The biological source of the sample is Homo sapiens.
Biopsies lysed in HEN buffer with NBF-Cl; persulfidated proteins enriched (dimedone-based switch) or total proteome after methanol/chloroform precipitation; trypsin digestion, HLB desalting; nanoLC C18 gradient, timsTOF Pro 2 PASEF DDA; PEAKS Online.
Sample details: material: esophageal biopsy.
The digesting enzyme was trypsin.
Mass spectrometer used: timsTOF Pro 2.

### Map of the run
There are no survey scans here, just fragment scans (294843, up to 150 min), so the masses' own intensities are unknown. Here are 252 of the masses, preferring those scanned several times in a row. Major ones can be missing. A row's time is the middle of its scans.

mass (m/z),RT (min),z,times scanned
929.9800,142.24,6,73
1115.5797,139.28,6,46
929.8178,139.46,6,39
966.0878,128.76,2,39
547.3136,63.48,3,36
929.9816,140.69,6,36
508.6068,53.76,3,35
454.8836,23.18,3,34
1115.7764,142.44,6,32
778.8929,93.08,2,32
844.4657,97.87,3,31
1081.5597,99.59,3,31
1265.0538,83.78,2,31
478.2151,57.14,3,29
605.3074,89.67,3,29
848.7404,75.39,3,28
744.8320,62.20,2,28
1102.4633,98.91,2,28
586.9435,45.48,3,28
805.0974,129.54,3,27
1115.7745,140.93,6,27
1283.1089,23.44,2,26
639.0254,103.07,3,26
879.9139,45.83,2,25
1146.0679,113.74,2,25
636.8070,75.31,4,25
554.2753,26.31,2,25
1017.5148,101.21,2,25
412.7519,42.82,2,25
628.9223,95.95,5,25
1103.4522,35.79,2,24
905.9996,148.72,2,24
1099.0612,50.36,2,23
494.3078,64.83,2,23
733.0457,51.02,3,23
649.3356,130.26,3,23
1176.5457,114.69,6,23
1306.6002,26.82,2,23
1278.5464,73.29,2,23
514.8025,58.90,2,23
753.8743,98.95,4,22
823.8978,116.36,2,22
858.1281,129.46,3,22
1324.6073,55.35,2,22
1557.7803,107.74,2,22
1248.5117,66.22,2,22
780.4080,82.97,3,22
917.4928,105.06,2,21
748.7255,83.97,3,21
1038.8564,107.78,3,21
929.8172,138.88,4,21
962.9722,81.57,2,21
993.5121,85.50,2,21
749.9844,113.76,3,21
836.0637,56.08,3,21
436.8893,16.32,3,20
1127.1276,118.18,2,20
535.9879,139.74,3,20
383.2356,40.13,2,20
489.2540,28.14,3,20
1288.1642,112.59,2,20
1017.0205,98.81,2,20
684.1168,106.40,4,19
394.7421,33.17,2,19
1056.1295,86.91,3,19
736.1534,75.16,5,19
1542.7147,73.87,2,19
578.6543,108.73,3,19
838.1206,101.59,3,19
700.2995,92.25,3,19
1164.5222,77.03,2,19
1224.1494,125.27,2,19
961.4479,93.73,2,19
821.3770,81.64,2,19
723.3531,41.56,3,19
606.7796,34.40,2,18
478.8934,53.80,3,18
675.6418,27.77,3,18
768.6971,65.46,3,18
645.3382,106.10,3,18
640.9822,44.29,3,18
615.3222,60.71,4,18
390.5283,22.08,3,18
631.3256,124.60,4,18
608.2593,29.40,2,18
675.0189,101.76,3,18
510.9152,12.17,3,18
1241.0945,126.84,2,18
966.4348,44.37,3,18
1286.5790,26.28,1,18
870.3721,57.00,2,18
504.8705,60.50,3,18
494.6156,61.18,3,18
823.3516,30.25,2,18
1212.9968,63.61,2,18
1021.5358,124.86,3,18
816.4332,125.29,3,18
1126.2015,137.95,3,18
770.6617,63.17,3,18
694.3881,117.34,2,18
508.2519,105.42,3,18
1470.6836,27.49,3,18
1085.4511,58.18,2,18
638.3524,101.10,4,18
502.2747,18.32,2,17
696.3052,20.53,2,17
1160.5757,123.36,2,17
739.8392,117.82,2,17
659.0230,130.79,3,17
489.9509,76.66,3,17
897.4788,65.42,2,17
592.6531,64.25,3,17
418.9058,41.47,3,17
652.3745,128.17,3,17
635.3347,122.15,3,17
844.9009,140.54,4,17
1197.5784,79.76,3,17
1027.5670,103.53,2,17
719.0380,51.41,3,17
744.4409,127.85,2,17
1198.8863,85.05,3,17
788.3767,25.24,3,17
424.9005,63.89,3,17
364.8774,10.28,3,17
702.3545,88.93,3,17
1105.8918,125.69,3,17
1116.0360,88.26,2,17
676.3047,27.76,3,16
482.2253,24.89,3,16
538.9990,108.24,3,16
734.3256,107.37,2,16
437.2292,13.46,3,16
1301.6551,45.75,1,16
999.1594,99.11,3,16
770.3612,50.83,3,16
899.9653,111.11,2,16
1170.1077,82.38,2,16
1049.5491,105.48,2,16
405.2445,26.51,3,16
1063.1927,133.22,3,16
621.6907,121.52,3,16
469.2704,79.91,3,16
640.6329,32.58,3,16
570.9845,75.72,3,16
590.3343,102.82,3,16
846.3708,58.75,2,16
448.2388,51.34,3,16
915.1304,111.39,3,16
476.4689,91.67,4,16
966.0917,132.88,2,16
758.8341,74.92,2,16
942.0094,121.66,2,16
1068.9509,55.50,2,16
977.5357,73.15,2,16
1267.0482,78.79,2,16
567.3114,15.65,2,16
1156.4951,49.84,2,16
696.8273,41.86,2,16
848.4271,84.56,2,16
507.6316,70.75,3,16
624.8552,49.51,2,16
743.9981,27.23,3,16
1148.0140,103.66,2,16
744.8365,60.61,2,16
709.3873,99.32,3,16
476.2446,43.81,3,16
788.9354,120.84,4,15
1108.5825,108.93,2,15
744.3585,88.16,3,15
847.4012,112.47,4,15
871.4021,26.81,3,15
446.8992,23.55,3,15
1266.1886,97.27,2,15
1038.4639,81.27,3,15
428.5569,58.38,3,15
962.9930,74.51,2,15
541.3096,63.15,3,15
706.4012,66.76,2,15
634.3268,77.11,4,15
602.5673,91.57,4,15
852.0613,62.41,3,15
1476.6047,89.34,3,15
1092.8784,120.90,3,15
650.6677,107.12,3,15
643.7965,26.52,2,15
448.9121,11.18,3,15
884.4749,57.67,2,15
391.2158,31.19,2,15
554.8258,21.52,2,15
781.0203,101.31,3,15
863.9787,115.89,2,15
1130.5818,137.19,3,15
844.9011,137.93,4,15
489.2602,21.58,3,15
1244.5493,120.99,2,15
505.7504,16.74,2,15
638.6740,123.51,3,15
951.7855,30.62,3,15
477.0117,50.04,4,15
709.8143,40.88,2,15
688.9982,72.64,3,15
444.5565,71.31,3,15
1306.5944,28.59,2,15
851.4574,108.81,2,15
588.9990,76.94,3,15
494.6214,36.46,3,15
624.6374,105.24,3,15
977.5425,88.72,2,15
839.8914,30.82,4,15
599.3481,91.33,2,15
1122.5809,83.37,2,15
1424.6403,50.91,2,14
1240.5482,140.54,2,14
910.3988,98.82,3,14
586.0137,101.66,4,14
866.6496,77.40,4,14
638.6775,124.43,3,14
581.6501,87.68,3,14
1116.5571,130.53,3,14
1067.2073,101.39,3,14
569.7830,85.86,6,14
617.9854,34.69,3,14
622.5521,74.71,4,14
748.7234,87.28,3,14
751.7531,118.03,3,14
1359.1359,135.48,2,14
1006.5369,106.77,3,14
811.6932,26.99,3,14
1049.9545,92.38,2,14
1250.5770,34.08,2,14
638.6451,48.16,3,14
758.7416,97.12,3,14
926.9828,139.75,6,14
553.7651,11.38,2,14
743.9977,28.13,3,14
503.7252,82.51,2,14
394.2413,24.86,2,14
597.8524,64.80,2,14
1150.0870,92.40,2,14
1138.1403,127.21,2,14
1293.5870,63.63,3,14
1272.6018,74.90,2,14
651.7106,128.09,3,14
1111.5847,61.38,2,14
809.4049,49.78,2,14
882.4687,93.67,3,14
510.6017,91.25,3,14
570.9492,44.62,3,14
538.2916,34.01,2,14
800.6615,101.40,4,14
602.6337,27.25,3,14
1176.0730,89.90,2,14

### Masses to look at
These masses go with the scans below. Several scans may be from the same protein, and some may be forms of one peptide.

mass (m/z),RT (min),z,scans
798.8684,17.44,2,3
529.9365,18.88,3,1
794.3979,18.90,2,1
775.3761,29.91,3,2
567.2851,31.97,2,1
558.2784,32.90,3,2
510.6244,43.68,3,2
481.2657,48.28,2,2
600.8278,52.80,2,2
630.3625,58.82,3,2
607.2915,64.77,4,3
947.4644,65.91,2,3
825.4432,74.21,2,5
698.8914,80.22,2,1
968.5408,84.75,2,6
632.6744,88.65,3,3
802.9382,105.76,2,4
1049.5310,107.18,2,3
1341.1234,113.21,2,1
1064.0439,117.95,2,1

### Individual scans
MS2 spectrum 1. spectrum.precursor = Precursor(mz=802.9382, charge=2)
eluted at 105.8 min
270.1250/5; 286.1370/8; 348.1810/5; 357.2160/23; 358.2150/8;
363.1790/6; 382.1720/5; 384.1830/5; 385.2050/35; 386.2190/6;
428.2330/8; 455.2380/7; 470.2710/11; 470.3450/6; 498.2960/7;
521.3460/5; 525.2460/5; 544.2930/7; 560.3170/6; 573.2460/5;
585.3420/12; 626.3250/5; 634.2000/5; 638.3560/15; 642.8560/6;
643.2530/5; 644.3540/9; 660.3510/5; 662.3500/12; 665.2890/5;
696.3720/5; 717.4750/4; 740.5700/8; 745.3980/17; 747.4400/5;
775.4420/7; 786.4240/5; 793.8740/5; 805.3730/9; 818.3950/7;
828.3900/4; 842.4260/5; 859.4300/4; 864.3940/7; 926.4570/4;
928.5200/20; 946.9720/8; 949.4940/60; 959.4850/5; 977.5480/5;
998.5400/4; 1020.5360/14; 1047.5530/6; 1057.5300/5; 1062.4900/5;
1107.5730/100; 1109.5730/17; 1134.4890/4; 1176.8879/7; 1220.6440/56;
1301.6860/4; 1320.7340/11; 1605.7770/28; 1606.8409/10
Peak labels:
  745.40 y7
  949.49 y9
  1020.54 y10
  1107.57 y11
  1220.64 y12
  660.35 y13^2
  286.14 b3
  385.21 b4
  498.30 b5
  1301.69 y13-H2O
  638.36 b7-H2O
  842.43 b9-H2O
Match: ADVVISAFGSVLSDPK, probability 0.90
Source protein: Dihydropyrimidine dehydrogenase [NADP(+)] (DPYD, Q12882)

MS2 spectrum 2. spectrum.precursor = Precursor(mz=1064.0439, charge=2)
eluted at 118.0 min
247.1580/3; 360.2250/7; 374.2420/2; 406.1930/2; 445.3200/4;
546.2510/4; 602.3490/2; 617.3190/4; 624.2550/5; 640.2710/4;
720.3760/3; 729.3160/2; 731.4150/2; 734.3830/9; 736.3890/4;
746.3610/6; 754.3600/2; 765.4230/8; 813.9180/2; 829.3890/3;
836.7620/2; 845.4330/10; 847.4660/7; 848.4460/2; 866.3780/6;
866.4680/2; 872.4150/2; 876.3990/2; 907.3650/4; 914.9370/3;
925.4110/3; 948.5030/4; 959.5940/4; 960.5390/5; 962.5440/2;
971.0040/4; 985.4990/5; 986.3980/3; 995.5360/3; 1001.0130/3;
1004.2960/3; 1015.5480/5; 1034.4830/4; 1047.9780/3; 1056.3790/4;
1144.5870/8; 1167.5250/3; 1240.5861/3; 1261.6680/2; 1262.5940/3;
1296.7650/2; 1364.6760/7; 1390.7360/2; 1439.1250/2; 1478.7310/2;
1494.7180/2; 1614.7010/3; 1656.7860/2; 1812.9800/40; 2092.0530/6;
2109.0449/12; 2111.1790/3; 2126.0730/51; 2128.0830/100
Peak labels:
  734.38 y6
  847.47 y7
  960.54 y8
  1390.74 y12
  1812.98 y16
  971.00 y17^2
  624.26 b6
  866.38 b8
  1167.53 b11
  1262.59 b12-H2O
Match: GEQPPDLETTVILPESVFR, probability 0.90
Source protein: Cadherin EGF LAG seven-pass G-type receptor 2 (CELSR2, Q9HCU4)

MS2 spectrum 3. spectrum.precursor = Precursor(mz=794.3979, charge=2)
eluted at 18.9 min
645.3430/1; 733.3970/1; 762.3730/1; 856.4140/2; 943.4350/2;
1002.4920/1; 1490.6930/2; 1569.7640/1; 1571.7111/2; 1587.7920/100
Peak labels:
  856.41 b8
  943.44 b9
  1587.79 precursor
Match: LRESTPGDSPSTVNK, probability 0.60
Source protein: Ubiquitin-associated protein 2 (UBAP2, Q5T6F2), if the peptide is right

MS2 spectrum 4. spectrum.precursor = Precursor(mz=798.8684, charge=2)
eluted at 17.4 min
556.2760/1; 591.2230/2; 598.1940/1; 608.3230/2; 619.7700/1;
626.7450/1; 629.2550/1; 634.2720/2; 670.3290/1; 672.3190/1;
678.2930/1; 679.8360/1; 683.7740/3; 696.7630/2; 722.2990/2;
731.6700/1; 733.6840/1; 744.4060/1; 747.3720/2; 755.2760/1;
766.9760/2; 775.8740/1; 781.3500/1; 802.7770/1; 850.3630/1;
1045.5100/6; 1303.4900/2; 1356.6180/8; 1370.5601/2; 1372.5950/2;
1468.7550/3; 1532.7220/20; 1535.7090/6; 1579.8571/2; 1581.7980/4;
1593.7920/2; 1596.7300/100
Peak labels:
  634.27 y5
  747.37 y6
  678.29 y11^2
  722.30 b6
  850.36 b7
Match: LQGEM(+15.99)M(+15.99)KLSEENR, probability 0.90
Source protein: Vesicle-associated membrane protein-associated protein A (VAPA, Q9P0L0)

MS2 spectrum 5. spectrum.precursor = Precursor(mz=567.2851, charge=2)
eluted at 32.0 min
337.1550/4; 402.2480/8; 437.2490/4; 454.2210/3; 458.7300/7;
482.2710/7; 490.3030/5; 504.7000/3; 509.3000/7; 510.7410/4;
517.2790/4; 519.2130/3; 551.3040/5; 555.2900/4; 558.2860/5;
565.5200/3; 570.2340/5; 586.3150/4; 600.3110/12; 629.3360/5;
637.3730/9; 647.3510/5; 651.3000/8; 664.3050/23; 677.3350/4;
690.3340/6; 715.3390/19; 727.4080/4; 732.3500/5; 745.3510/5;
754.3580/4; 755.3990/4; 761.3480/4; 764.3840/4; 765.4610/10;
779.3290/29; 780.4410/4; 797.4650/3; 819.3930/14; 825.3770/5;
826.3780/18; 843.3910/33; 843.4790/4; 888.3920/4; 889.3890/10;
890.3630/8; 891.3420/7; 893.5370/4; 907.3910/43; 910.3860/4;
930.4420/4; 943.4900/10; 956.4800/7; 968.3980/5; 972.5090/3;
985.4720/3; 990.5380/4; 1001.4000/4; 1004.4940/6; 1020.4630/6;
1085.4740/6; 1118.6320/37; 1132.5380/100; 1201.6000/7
Peak labels:
  402.25 y3
  517.28 y4
  664.31 y5
  779.33 y6
  907.39 y7
  1020.46 y8
  510.74 y8^2
  600.31 y5-CH4SO
  715.34 y6-CH4SO
  843.39 y7-CH4SO
  889.39 y7-H2O
  890.36 y7-NH3
  956.48 y8-CH4SO
  558.29 precursor-H2O^2
Match: LLQDM(+15.99)DINR, probability 0.99
Source protein: Lipopolysaccharide-responsive and beige-like anchor protein (LRBA, P50851)

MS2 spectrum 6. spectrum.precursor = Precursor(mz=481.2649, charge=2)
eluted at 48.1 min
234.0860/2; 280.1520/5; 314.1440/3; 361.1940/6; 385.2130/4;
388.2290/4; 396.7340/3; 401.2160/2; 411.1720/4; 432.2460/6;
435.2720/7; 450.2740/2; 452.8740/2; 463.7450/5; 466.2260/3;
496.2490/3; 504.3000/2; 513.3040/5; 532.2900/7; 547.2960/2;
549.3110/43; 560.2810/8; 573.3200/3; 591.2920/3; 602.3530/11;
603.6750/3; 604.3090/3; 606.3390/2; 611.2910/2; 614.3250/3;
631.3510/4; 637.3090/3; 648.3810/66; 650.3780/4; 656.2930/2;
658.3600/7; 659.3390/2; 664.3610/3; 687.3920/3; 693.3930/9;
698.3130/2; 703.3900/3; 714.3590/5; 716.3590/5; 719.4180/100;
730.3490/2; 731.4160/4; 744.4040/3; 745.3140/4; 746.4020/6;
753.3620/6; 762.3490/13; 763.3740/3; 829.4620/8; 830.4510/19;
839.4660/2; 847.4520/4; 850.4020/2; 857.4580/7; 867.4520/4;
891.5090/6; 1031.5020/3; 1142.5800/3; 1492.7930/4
Peak labels:
  435.27 y3
  549.31 y4
  648.38 y5
  719.42 y6
  314.14 b3
  532.29 y4-NH3
  631.35 y5-NH3
  830.45 y7-NH3
Match: NQAVNFLR, probability 0.95
Source protein: Charged multivesicular body protein 1b (CHMP1B, Q7LBR1)

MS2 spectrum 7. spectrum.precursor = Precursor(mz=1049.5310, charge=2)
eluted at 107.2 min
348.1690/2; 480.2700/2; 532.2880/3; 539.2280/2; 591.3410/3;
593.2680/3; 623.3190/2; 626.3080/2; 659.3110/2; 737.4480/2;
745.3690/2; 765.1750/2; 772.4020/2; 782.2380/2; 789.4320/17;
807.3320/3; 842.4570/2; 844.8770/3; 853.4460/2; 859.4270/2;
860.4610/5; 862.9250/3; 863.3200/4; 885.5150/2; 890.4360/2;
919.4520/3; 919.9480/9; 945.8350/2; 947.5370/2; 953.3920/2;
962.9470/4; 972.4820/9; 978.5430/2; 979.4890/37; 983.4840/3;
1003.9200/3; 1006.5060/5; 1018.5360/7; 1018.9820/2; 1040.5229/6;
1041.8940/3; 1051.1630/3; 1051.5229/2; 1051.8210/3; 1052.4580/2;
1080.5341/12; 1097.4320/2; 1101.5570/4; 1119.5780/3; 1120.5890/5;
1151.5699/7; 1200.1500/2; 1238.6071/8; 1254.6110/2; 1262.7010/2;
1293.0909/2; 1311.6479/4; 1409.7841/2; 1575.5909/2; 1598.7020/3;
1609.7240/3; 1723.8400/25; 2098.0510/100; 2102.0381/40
Peak labels:
  623.32 y5
  979.49 y9
  1080.53 y10
  1151.57 y11
  1238.61 y12
  1723.84 y17
  919.45 y18^2
  789.43 b7
  860.46 b8
  1018.54 b10
  1119.58 b11
  853.45 y17-H2O^2
  659.31 b6-NH3
  772.40 b7-NH3
  842.46 b8-H2O
  1101.56 b11-H2O
  1040.52 precursor-H2O^2
  2098.05 precursor
Match: FINPFGLASATPATSTSM(+15.99)IR, probability 0.90
Source protein: Dihydropyrimidine dehydrogenase [NADP(+)] (DPYD, Q12882)

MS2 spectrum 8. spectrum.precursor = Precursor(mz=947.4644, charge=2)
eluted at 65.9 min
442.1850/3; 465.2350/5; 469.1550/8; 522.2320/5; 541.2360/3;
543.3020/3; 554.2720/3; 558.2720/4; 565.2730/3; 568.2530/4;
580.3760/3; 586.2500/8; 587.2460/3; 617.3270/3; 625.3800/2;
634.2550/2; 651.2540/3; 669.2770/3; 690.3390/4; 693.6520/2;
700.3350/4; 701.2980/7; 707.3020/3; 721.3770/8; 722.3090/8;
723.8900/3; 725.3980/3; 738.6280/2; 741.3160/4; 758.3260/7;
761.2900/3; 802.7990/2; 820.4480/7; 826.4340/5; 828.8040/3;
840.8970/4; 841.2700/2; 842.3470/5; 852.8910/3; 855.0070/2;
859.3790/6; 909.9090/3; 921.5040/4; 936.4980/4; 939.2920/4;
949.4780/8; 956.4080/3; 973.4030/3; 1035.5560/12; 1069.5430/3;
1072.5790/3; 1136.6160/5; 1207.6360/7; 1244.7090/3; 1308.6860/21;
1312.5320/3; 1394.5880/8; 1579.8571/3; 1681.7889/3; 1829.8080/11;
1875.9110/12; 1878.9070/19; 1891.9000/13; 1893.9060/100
Peak labels:
  721.38 y7
  820.45 y8
  921.50 y9
  1035.56 y10
  1136.62 y11
  1207.64 y12
  1308.69 y13
  586.25 b7
  758.33 b9
  859.38 b10
  973.40 b11
  617.33 y6-NH3
  723.89 y15-H2O^2
  669.28 b8-H2O
  741.32 b9-NH3
  842.35 b10-NH3
  956.41 b11-NH3
Match: EGGAN(+0.98)GVTATNTVSGLM(+15.99)GLK, probability 0.85
Source protein: Dihydropyrimidine dehydrogenase [NADP(+)] (DPYD, Q12882)

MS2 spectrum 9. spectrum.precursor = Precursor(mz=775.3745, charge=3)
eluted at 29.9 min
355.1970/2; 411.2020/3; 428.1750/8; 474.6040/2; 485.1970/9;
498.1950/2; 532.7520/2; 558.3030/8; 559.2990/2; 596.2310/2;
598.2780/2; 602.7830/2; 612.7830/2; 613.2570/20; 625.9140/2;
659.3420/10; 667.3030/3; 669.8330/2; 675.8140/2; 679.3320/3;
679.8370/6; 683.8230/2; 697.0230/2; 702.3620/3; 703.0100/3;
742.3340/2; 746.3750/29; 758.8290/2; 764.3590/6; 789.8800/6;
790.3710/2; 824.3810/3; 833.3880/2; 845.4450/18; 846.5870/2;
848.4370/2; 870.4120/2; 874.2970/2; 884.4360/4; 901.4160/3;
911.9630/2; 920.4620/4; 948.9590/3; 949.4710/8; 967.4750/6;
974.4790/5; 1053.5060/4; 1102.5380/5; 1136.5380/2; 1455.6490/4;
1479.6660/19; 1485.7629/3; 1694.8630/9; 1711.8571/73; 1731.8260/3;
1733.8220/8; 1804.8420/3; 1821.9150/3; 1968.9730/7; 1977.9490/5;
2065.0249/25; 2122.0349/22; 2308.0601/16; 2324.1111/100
Peak labels:
  558.30 y5
  659.34 y6
  746.38 y7
  845.45 y8
  974.48 y9
  1102.54 y10
  679.33 y13^2
  1485.76 y14
  1711.86 y16
  920.46 y17^2
  948.96 y18^2
  2065.02 y20
  2122.03 y21
  428.18 b5
  485.20 b6
  613.26 b7
  532.75 b11^2
  675.81 b14^2
  1479.67 b15
  789.88 b16^2
  833.39 b17^2
  1821.92 y17-H2O
  596.23 b7-NH3
  602.78 b13-H2O^2
  667.30 b14-NH3^2
  824.38 b17-H2O^2
  2324.11 precursor
  355.20 internal PEK
Match: DSGPAGQPEKPASQEVSTPSQAR, probability 0.99
Source protein: Uncharacterized protein C6orf132 (C6orf132, Q5T0Z8)

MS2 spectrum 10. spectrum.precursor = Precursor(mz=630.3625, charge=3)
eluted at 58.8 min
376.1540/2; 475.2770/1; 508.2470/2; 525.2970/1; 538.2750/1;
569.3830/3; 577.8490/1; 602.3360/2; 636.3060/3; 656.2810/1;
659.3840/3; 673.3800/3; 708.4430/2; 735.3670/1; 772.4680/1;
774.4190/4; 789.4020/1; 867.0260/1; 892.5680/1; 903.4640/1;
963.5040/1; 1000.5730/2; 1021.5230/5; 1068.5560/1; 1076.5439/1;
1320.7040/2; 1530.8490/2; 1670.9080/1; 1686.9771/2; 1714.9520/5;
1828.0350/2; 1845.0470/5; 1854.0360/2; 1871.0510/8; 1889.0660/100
Peak labels:
  569.38 y5
  577.85 y11^2
  636.31 b6
  735.37 b7
  1320.70 b13
  1530.85 b15
  1714.95 b17
  708.44 y6-NH3
  892.57 y8-NH3
  1889.07 precursor
Match: RTTYGGVSGTAIRPIALR, probability 0.90
Source protein: Dihydropyrimidine dehydrogenase [NADP(+)] (DPYD, Q12882)
Likely also present: LM(+15.99)DLLGEGLKR, charge 2, m/z 630.85; its peaks: b3 376.15, y6 659.38, y7 772.47, y9 1000.57

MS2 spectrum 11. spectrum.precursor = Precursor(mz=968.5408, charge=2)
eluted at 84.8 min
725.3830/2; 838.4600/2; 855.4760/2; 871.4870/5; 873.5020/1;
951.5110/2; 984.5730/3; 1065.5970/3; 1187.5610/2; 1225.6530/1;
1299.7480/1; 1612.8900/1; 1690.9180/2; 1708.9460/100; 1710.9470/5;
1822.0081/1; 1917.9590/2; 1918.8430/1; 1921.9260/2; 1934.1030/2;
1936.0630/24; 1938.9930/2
Peak labels:
  871.49 y8
  984.57 y9
  1299.75 y12
  1708.95 y16
  1065.60 b10
  1690.92 y16-H2O
  1936.06 precursor
Match: NLPPQSTTLLPTTSLQPK, probability 0.90
Source protein: Uncharacterized protein C6orf132 (C6orf132, Q5T0Z8)

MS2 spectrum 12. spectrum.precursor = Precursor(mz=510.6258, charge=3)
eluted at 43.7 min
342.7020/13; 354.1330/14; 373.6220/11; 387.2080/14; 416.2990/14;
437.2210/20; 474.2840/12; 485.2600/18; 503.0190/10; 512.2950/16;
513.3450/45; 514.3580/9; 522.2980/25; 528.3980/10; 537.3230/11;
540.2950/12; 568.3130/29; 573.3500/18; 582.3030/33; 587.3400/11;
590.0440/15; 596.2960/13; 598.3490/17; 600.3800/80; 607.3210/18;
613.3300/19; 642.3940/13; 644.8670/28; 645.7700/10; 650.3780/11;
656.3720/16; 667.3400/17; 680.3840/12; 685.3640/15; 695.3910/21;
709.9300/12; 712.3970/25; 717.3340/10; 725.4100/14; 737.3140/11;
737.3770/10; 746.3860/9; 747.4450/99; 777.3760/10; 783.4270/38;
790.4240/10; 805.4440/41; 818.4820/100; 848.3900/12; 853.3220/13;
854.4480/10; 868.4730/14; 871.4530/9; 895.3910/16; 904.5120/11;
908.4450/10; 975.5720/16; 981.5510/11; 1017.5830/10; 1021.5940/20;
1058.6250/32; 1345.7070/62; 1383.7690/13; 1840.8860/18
Peak labels:
  416.30 y3
  513.35 y4
  600.38 y5
  747.45 y6
  818.48 y7
  613.33 b5
  712.40 b6
  783.43 b7
  596.30 b5-NH3
Match: LKEQNVAFSPLKR, probability 0.99
Source protein: Dihydropyrimidine dehydrogenase [NADP(+)] (DPYD, Q12882)

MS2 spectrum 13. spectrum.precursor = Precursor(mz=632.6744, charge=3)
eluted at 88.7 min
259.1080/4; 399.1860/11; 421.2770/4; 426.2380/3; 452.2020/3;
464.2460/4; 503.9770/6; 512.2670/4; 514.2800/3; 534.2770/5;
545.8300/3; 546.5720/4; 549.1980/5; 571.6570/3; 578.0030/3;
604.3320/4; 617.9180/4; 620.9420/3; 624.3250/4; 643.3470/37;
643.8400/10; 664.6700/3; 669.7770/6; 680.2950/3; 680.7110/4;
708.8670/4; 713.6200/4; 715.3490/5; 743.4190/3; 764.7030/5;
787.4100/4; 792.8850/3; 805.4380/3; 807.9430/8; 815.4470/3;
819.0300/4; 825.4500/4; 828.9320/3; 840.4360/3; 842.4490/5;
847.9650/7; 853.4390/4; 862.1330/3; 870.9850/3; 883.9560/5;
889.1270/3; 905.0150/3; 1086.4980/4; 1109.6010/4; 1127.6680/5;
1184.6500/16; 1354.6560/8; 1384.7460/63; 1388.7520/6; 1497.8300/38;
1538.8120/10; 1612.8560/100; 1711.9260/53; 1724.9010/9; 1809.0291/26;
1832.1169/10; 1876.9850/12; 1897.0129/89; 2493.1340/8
Peak labels:
  643.35 y12^2
  1384.75 y13
  1497.83 y14
  1612.86 y15
  1711.93 y16
  399.19 b4
  512.27 b5
  1109.60 y10-H2O
Match: SPVDIVTGGISPVRDLDR, probability 0.90
Source protein: Lipopolysaccharide-responsive and beige-like anchor protein (LRBA, P50851)

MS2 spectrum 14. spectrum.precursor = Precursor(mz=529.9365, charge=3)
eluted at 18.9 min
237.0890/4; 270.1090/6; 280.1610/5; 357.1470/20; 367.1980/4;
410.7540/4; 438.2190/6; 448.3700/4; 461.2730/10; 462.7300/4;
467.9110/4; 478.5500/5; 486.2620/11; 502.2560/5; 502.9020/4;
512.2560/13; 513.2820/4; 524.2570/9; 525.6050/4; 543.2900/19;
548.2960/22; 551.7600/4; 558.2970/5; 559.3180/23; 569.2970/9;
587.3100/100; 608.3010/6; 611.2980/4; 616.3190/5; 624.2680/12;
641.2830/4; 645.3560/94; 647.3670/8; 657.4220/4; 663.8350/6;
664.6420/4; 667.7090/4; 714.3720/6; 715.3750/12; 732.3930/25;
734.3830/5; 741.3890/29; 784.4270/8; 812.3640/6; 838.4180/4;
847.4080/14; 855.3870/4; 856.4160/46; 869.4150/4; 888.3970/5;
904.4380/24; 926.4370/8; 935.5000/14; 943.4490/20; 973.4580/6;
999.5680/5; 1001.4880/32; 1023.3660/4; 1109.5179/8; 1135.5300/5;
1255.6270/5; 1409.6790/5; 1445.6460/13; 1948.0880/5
Peak labels:
  461.27 y4
  548.30 y5
  645.36 y6
  732.39 y7
  847.41 y8
  904.44 y9
  1001.49 y10
  486.26 b4
  587.31 b5
  741.39 b7
  856.42 b8
  943.45 b9
  714.37 y7-H2O
  569.30 b5-H2O
  1109.52 b11-H2O
  559.32 a5
  524.26 precursor-NH3^3
  270.11 internal PGD
Match: LRESTPGDSPSTVNK, probability 0.99
Source protein: Ubiquitin-associated protein 2 (UBAP2, Q5T6F2)

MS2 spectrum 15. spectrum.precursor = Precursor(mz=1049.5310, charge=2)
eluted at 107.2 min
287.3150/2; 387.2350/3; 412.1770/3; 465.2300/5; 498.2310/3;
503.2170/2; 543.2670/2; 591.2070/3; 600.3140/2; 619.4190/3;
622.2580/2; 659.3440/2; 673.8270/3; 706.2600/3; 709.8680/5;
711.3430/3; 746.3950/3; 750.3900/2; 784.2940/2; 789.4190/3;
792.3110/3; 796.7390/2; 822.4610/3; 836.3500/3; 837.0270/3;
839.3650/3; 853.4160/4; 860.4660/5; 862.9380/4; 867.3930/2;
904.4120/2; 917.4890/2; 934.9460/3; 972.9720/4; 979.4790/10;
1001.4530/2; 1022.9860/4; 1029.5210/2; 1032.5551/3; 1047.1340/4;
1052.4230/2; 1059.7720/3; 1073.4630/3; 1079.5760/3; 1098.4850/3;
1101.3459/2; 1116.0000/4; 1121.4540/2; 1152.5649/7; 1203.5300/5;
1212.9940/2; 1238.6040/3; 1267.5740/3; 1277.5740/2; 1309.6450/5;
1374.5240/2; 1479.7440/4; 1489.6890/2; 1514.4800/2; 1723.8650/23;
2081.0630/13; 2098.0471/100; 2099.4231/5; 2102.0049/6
The same precursor as scan 7 and at about the same time. Shared peaks include scan 7's b8, y9, y12 and y17.
Peak labels:
  979.48 y9
  1238.60 y12
  1309.65 y13
  1479.74 y15
  1723.87 y17
  860.47 b8
  2098.05 precursor
Match: FINPFGLASATPATSTSM(+15.99)IR, probability 0.90
Source protein: Dihydropyrimidine dehydrogenase [NADP(+)] (DPYD, Q12882)

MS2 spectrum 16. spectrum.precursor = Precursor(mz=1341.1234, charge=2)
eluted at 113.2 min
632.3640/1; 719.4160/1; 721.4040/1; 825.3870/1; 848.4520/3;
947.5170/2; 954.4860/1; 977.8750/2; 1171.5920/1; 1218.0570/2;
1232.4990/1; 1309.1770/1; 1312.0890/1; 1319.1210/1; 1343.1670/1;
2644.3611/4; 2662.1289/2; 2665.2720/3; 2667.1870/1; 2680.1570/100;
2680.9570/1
Peak labels:
  632.36 y6
  719.42 y7
  848.45 y8
  947.52 y9
  1218.06 y23^2
  825.39 b7-H2O
Match: VFYTFQGGDDGDGDFIVESTSGIVR, probability 0.60
Source protein: Cadherin EGF LAG seven-pass G-type receptor 2 (CELSR2, Q9HCU4), if the peptide is right

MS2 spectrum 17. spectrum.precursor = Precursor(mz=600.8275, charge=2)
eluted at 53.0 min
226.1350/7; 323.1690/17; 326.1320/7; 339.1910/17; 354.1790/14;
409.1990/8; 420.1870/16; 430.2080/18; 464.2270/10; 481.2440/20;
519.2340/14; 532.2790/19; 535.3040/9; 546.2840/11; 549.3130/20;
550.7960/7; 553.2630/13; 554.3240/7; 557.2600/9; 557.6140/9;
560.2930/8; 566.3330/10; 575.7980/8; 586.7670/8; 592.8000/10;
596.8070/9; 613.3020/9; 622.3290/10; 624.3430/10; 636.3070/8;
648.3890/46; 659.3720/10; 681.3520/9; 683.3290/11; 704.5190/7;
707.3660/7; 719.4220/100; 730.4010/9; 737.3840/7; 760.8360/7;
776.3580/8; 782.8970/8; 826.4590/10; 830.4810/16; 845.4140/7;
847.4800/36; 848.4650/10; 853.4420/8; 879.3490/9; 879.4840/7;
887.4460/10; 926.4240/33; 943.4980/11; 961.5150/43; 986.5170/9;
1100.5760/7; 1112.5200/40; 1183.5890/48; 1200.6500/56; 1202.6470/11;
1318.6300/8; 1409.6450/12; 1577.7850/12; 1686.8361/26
Relative to scan 6, this peptide measures about 239.13 Da heavier. Shared peaks include that scan's y4, y5 and y6. Shifted by that mass: scan 6's b3 to 553.26 (b5 here).
Peak labels:
  549.31 y4
  648.39 y5
  719.42 y6
  847.48 y7
  961.52 y8
  354.18 b3
  553.26 b5
  532.28 y4-NH3
  464.23 b4-H2O
  1200.65 precursor
Match: (-17.03)-QKNQAVNFLR, probability 0.99
Source protein: Charged multivesicular body protein 1b (CHMP1B, Q7LBR1)

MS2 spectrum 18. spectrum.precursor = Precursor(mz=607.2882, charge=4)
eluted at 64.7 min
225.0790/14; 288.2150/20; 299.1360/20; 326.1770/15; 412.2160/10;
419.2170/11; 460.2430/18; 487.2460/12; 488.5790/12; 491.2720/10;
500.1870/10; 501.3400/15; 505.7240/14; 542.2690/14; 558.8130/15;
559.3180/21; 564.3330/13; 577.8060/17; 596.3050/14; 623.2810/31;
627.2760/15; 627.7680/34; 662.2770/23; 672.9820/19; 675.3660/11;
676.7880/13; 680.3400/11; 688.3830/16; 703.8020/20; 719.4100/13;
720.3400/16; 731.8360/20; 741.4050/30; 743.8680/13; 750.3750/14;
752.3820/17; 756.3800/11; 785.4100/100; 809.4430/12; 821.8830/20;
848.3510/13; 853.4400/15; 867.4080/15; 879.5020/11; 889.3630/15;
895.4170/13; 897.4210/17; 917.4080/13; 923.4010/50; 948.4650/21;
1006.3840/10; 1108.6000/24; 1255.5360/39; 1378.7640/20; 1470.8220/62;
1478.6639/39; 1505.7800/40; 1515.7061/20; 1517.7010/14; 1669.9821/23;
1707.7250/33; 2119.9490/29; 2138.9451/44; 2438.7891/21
Peak labels:
  460.24 y4
  559.32 y5
  785.41 y7
  948.47 y8
  752.38 y13^2
  923.40 b7
  505.72 b8^2
  627.28 b10^2
  1478.66 b12
  623.28 b15^3
  2138.95 b18
  743.87 y13-NH3^2
  895.42 a7
Match: RGDFFYHSENPKYPEVGDLR, probability 0.90
Source protein: Transmembrane protein 43 (TMEM43, Q9BTV4)

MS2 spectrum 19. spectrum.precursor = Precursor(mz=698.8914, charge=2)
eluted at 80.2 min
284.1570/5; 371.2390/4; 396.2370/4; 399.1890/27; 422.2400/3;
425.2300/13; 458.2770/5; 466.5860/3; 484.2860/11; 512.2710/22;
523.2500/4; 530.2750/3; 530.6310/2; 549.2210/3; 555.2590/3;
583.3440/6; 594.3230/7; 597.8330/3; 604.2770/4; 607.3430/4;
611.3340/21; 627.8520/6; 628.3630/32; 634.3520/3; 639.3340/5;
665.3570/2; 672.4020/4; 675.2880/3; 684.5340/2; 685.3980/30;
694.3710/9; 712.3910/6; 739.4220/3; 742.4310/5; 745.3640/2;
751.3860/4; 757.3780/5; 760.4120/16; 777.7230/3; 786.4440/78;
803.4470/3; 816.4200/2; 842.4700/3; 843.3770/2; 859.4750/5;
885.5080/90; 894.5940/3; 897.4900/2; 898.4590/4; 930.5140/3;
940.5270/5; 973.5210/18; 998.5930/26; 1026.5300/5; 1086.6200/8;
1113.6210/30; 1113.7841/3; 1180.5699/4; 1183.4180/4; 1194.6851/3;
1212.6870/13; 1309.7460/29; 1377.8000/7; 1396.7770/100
Compared with scan 13, this peptide measures about 499.23 Da lighter. Shared peaks include that scan's b4 and b5. Moved by the same mass: scan 13's y13 to 885.51 (y9 here), y14 to 998.59 (y10 here), y15 to 1113.62 (y11 here), y16 to 1212.69 (y12 here).
Peak labels:
  371.24 y3
  458.28 y4
  685.40 y7
  786.44 y8
  885.51 y9
  998.59 y10
  1113.62 y11
  1212.69 y12
  1309.75 y13
  284.16 b3
  399.19 b4
  512.27 b5
  611.33 b6
  712.39 b7
  1026.53 b11
  1194.69 y12-H2O
  694.37 b7-H2O
  751.39 b8-H2O
  583.34 a6
  1396.78 precursor
Match: SPVDIVTGGISPVR, probability 0.99
Source protein: Lipopolysaccharide-responsive and beige-like anchor protein (LRBA, P50851)

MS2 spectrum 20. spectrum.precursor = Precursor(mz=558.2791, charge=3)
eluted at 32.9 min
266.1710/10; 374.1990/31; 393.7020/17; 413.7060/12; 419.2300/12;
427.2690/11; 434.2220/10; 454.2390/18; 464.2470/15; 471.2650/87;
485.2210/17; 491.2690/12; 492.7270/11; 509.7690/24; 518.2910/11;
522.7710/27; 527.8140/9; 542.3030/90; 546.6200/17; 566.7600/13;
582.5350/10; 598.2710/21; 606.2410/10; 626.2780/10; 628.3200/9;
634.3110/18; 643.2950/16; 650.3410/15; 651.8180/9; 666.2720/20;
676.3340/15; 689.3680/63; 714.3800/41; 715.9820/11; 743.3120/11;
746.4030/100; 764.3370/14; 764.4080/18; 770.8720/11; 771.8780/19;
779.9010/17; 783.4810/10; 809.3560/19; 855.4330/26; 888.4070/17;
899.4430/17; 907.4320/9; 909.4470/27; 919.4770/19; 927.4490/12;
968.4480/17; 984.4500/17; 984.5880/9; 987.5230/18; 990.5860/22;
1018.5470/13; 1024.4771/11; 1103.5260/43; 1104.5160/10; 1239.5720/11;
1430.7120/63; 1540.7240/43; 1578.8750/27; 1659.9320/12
Peak labels:
  471.27 y5
  542.30 y6
  689.37 y7
  909.45 y9
  1024.48 y10
  1239.57 y13
  491.27 b5
  984.45 b10
  492.73 b10^2
  454.24 y5-NH3
Match: HKAPGSADYGFAPAAGR, probability 0.99
Source protein: Uncharacterized protein C6orf132 (C6orf132, Q5T0Z8)

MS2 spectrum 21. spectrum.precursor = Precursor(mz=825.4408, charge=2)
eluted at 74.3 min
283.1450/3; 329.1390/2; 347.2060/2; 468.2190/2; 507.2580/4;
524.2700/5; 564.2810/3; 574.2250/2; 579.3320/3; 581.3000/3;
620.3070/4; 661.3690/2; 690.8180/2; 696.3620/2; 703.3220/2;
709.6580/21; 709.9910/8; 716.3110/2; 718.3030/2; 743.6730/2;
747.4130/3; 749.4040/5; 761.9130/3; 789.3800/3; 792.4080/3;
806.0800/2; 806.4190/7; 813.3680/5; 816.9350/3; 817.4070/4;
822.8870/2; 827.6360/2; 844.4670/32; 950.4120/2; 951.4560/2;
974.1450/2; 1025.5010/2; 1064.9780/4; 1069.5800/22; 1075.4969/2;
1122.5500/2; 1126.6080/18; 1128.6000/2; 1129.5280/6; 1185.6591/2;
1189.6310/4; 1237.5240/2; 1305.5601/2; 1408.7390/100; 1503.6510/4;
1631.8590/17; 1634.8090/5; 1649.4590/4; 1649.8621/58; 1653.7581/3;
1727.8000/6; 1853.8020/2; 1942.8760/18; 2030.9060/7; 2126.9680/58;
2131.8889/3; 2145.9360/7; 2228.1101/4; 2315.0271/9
Peak labels:
  579.33 y5
  747.41 y7
  844.47 y8
  1069.58 y11
  1126.61 y12
  1408.74 y15
  581.30 b6
  806.42 b9
  696.36 y15-NH3^2
  507.26 b5-NH3
  564.28 b6-NH3
  789.38 b9-NH3
  816.94 precursor-NH3^2
Match: QLPNAGPGAPPALGFSR, probability 0.90
Source protein: Uncharacterized protein C6orf132 (C6orf132, Q5T0Z8)

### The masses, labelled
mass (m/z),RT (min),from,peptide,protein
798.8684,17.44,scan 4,LQGEM(+15.99)M(+15.99)KLSEENR,VAPA
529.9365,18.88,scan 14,LRESTPGDSPSTVNK,UBAP2
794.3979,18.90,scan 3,LRESTPGDSPSTVNK (uncertain),"UBAP2, if the peptide is right"
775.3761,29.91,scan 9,DSGPAGQPEKPASQEVSTPSQAR,C6orf132
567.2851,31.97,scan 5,LLQDM(+15.99)DINR,LRBA
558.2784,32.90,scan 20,HKAPGSADYGFAPAAGR,C6orf132
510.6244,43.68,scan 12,LKEQNVAFSPLKR,DPYD
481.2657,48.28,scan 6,NQAVNFLR,CHMP1B
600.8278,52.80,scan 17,(-17.03)-QKNQAVNFLR,CHMP1B
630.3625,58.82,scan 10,RTTYGGVSGTAIRPIALR,DPYD
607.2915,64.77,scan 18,RGDFFYHSENPKYPEVGDLR,TMEM43
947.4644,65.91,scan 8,EGGAN(+0.98)GVTATNTVSGLM(+15.99)GLK,DPYD
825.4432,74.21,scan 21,QLPNAGPGAPPALGFSR,C6orf132
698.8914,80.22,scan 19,SPVDIVTGGISPVR,LRBA
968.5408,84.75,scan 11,NLPPQSTTLLPTTSLQPK,C6orf132
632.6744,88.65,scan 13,SPVDIVTGGISPVRDLDR,LRBA
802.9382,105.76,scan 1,ADVVISAFGSVLSDPK,DPYD
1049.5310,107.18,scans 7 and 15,FINPFGLASATPATSTSM(+15.99)IR,DPYD
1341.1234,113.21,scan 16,VFYTFQGGDDGDGDFIVESTSGIVR (uncertain),"CELSR2, if the peptide is right"
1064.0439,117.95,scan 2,GEQPPDLETTVILPESVFR,CELSR2

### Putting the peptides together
- Scans 1, 7, 8, 10, 12 and 15: 5 peptides of Dihydropyrimidine dehydrogenase [NADP(+)] (DPYD, Q12882). These scans cover residues 431-446, 542-561, 726-745, 759-776 and 897-909 of its 1025 residues.
- Scans 5, 13 and 19: 3 peptides of Lipopolysaccharide-responsive and beige-like anchor protein (LRBA, P50851). These scans cover residues 1488-1514 of its 2863 residues.
- Scans 6 and 17: 2 peptides of Charged multivesicular body protein 1b (CHMP1B, Q7LBR1). These scans cover residues 58-67 of its 199 residues.
- Scans 9, 11, 20 and 21: 4 peptides of Uncharacterized protein C6orf132 (C6orf132, Q5T0Z8). These scans cover residues 617-634, 710-732, 1022-1038 and 1134-1150 of its 1188 residues.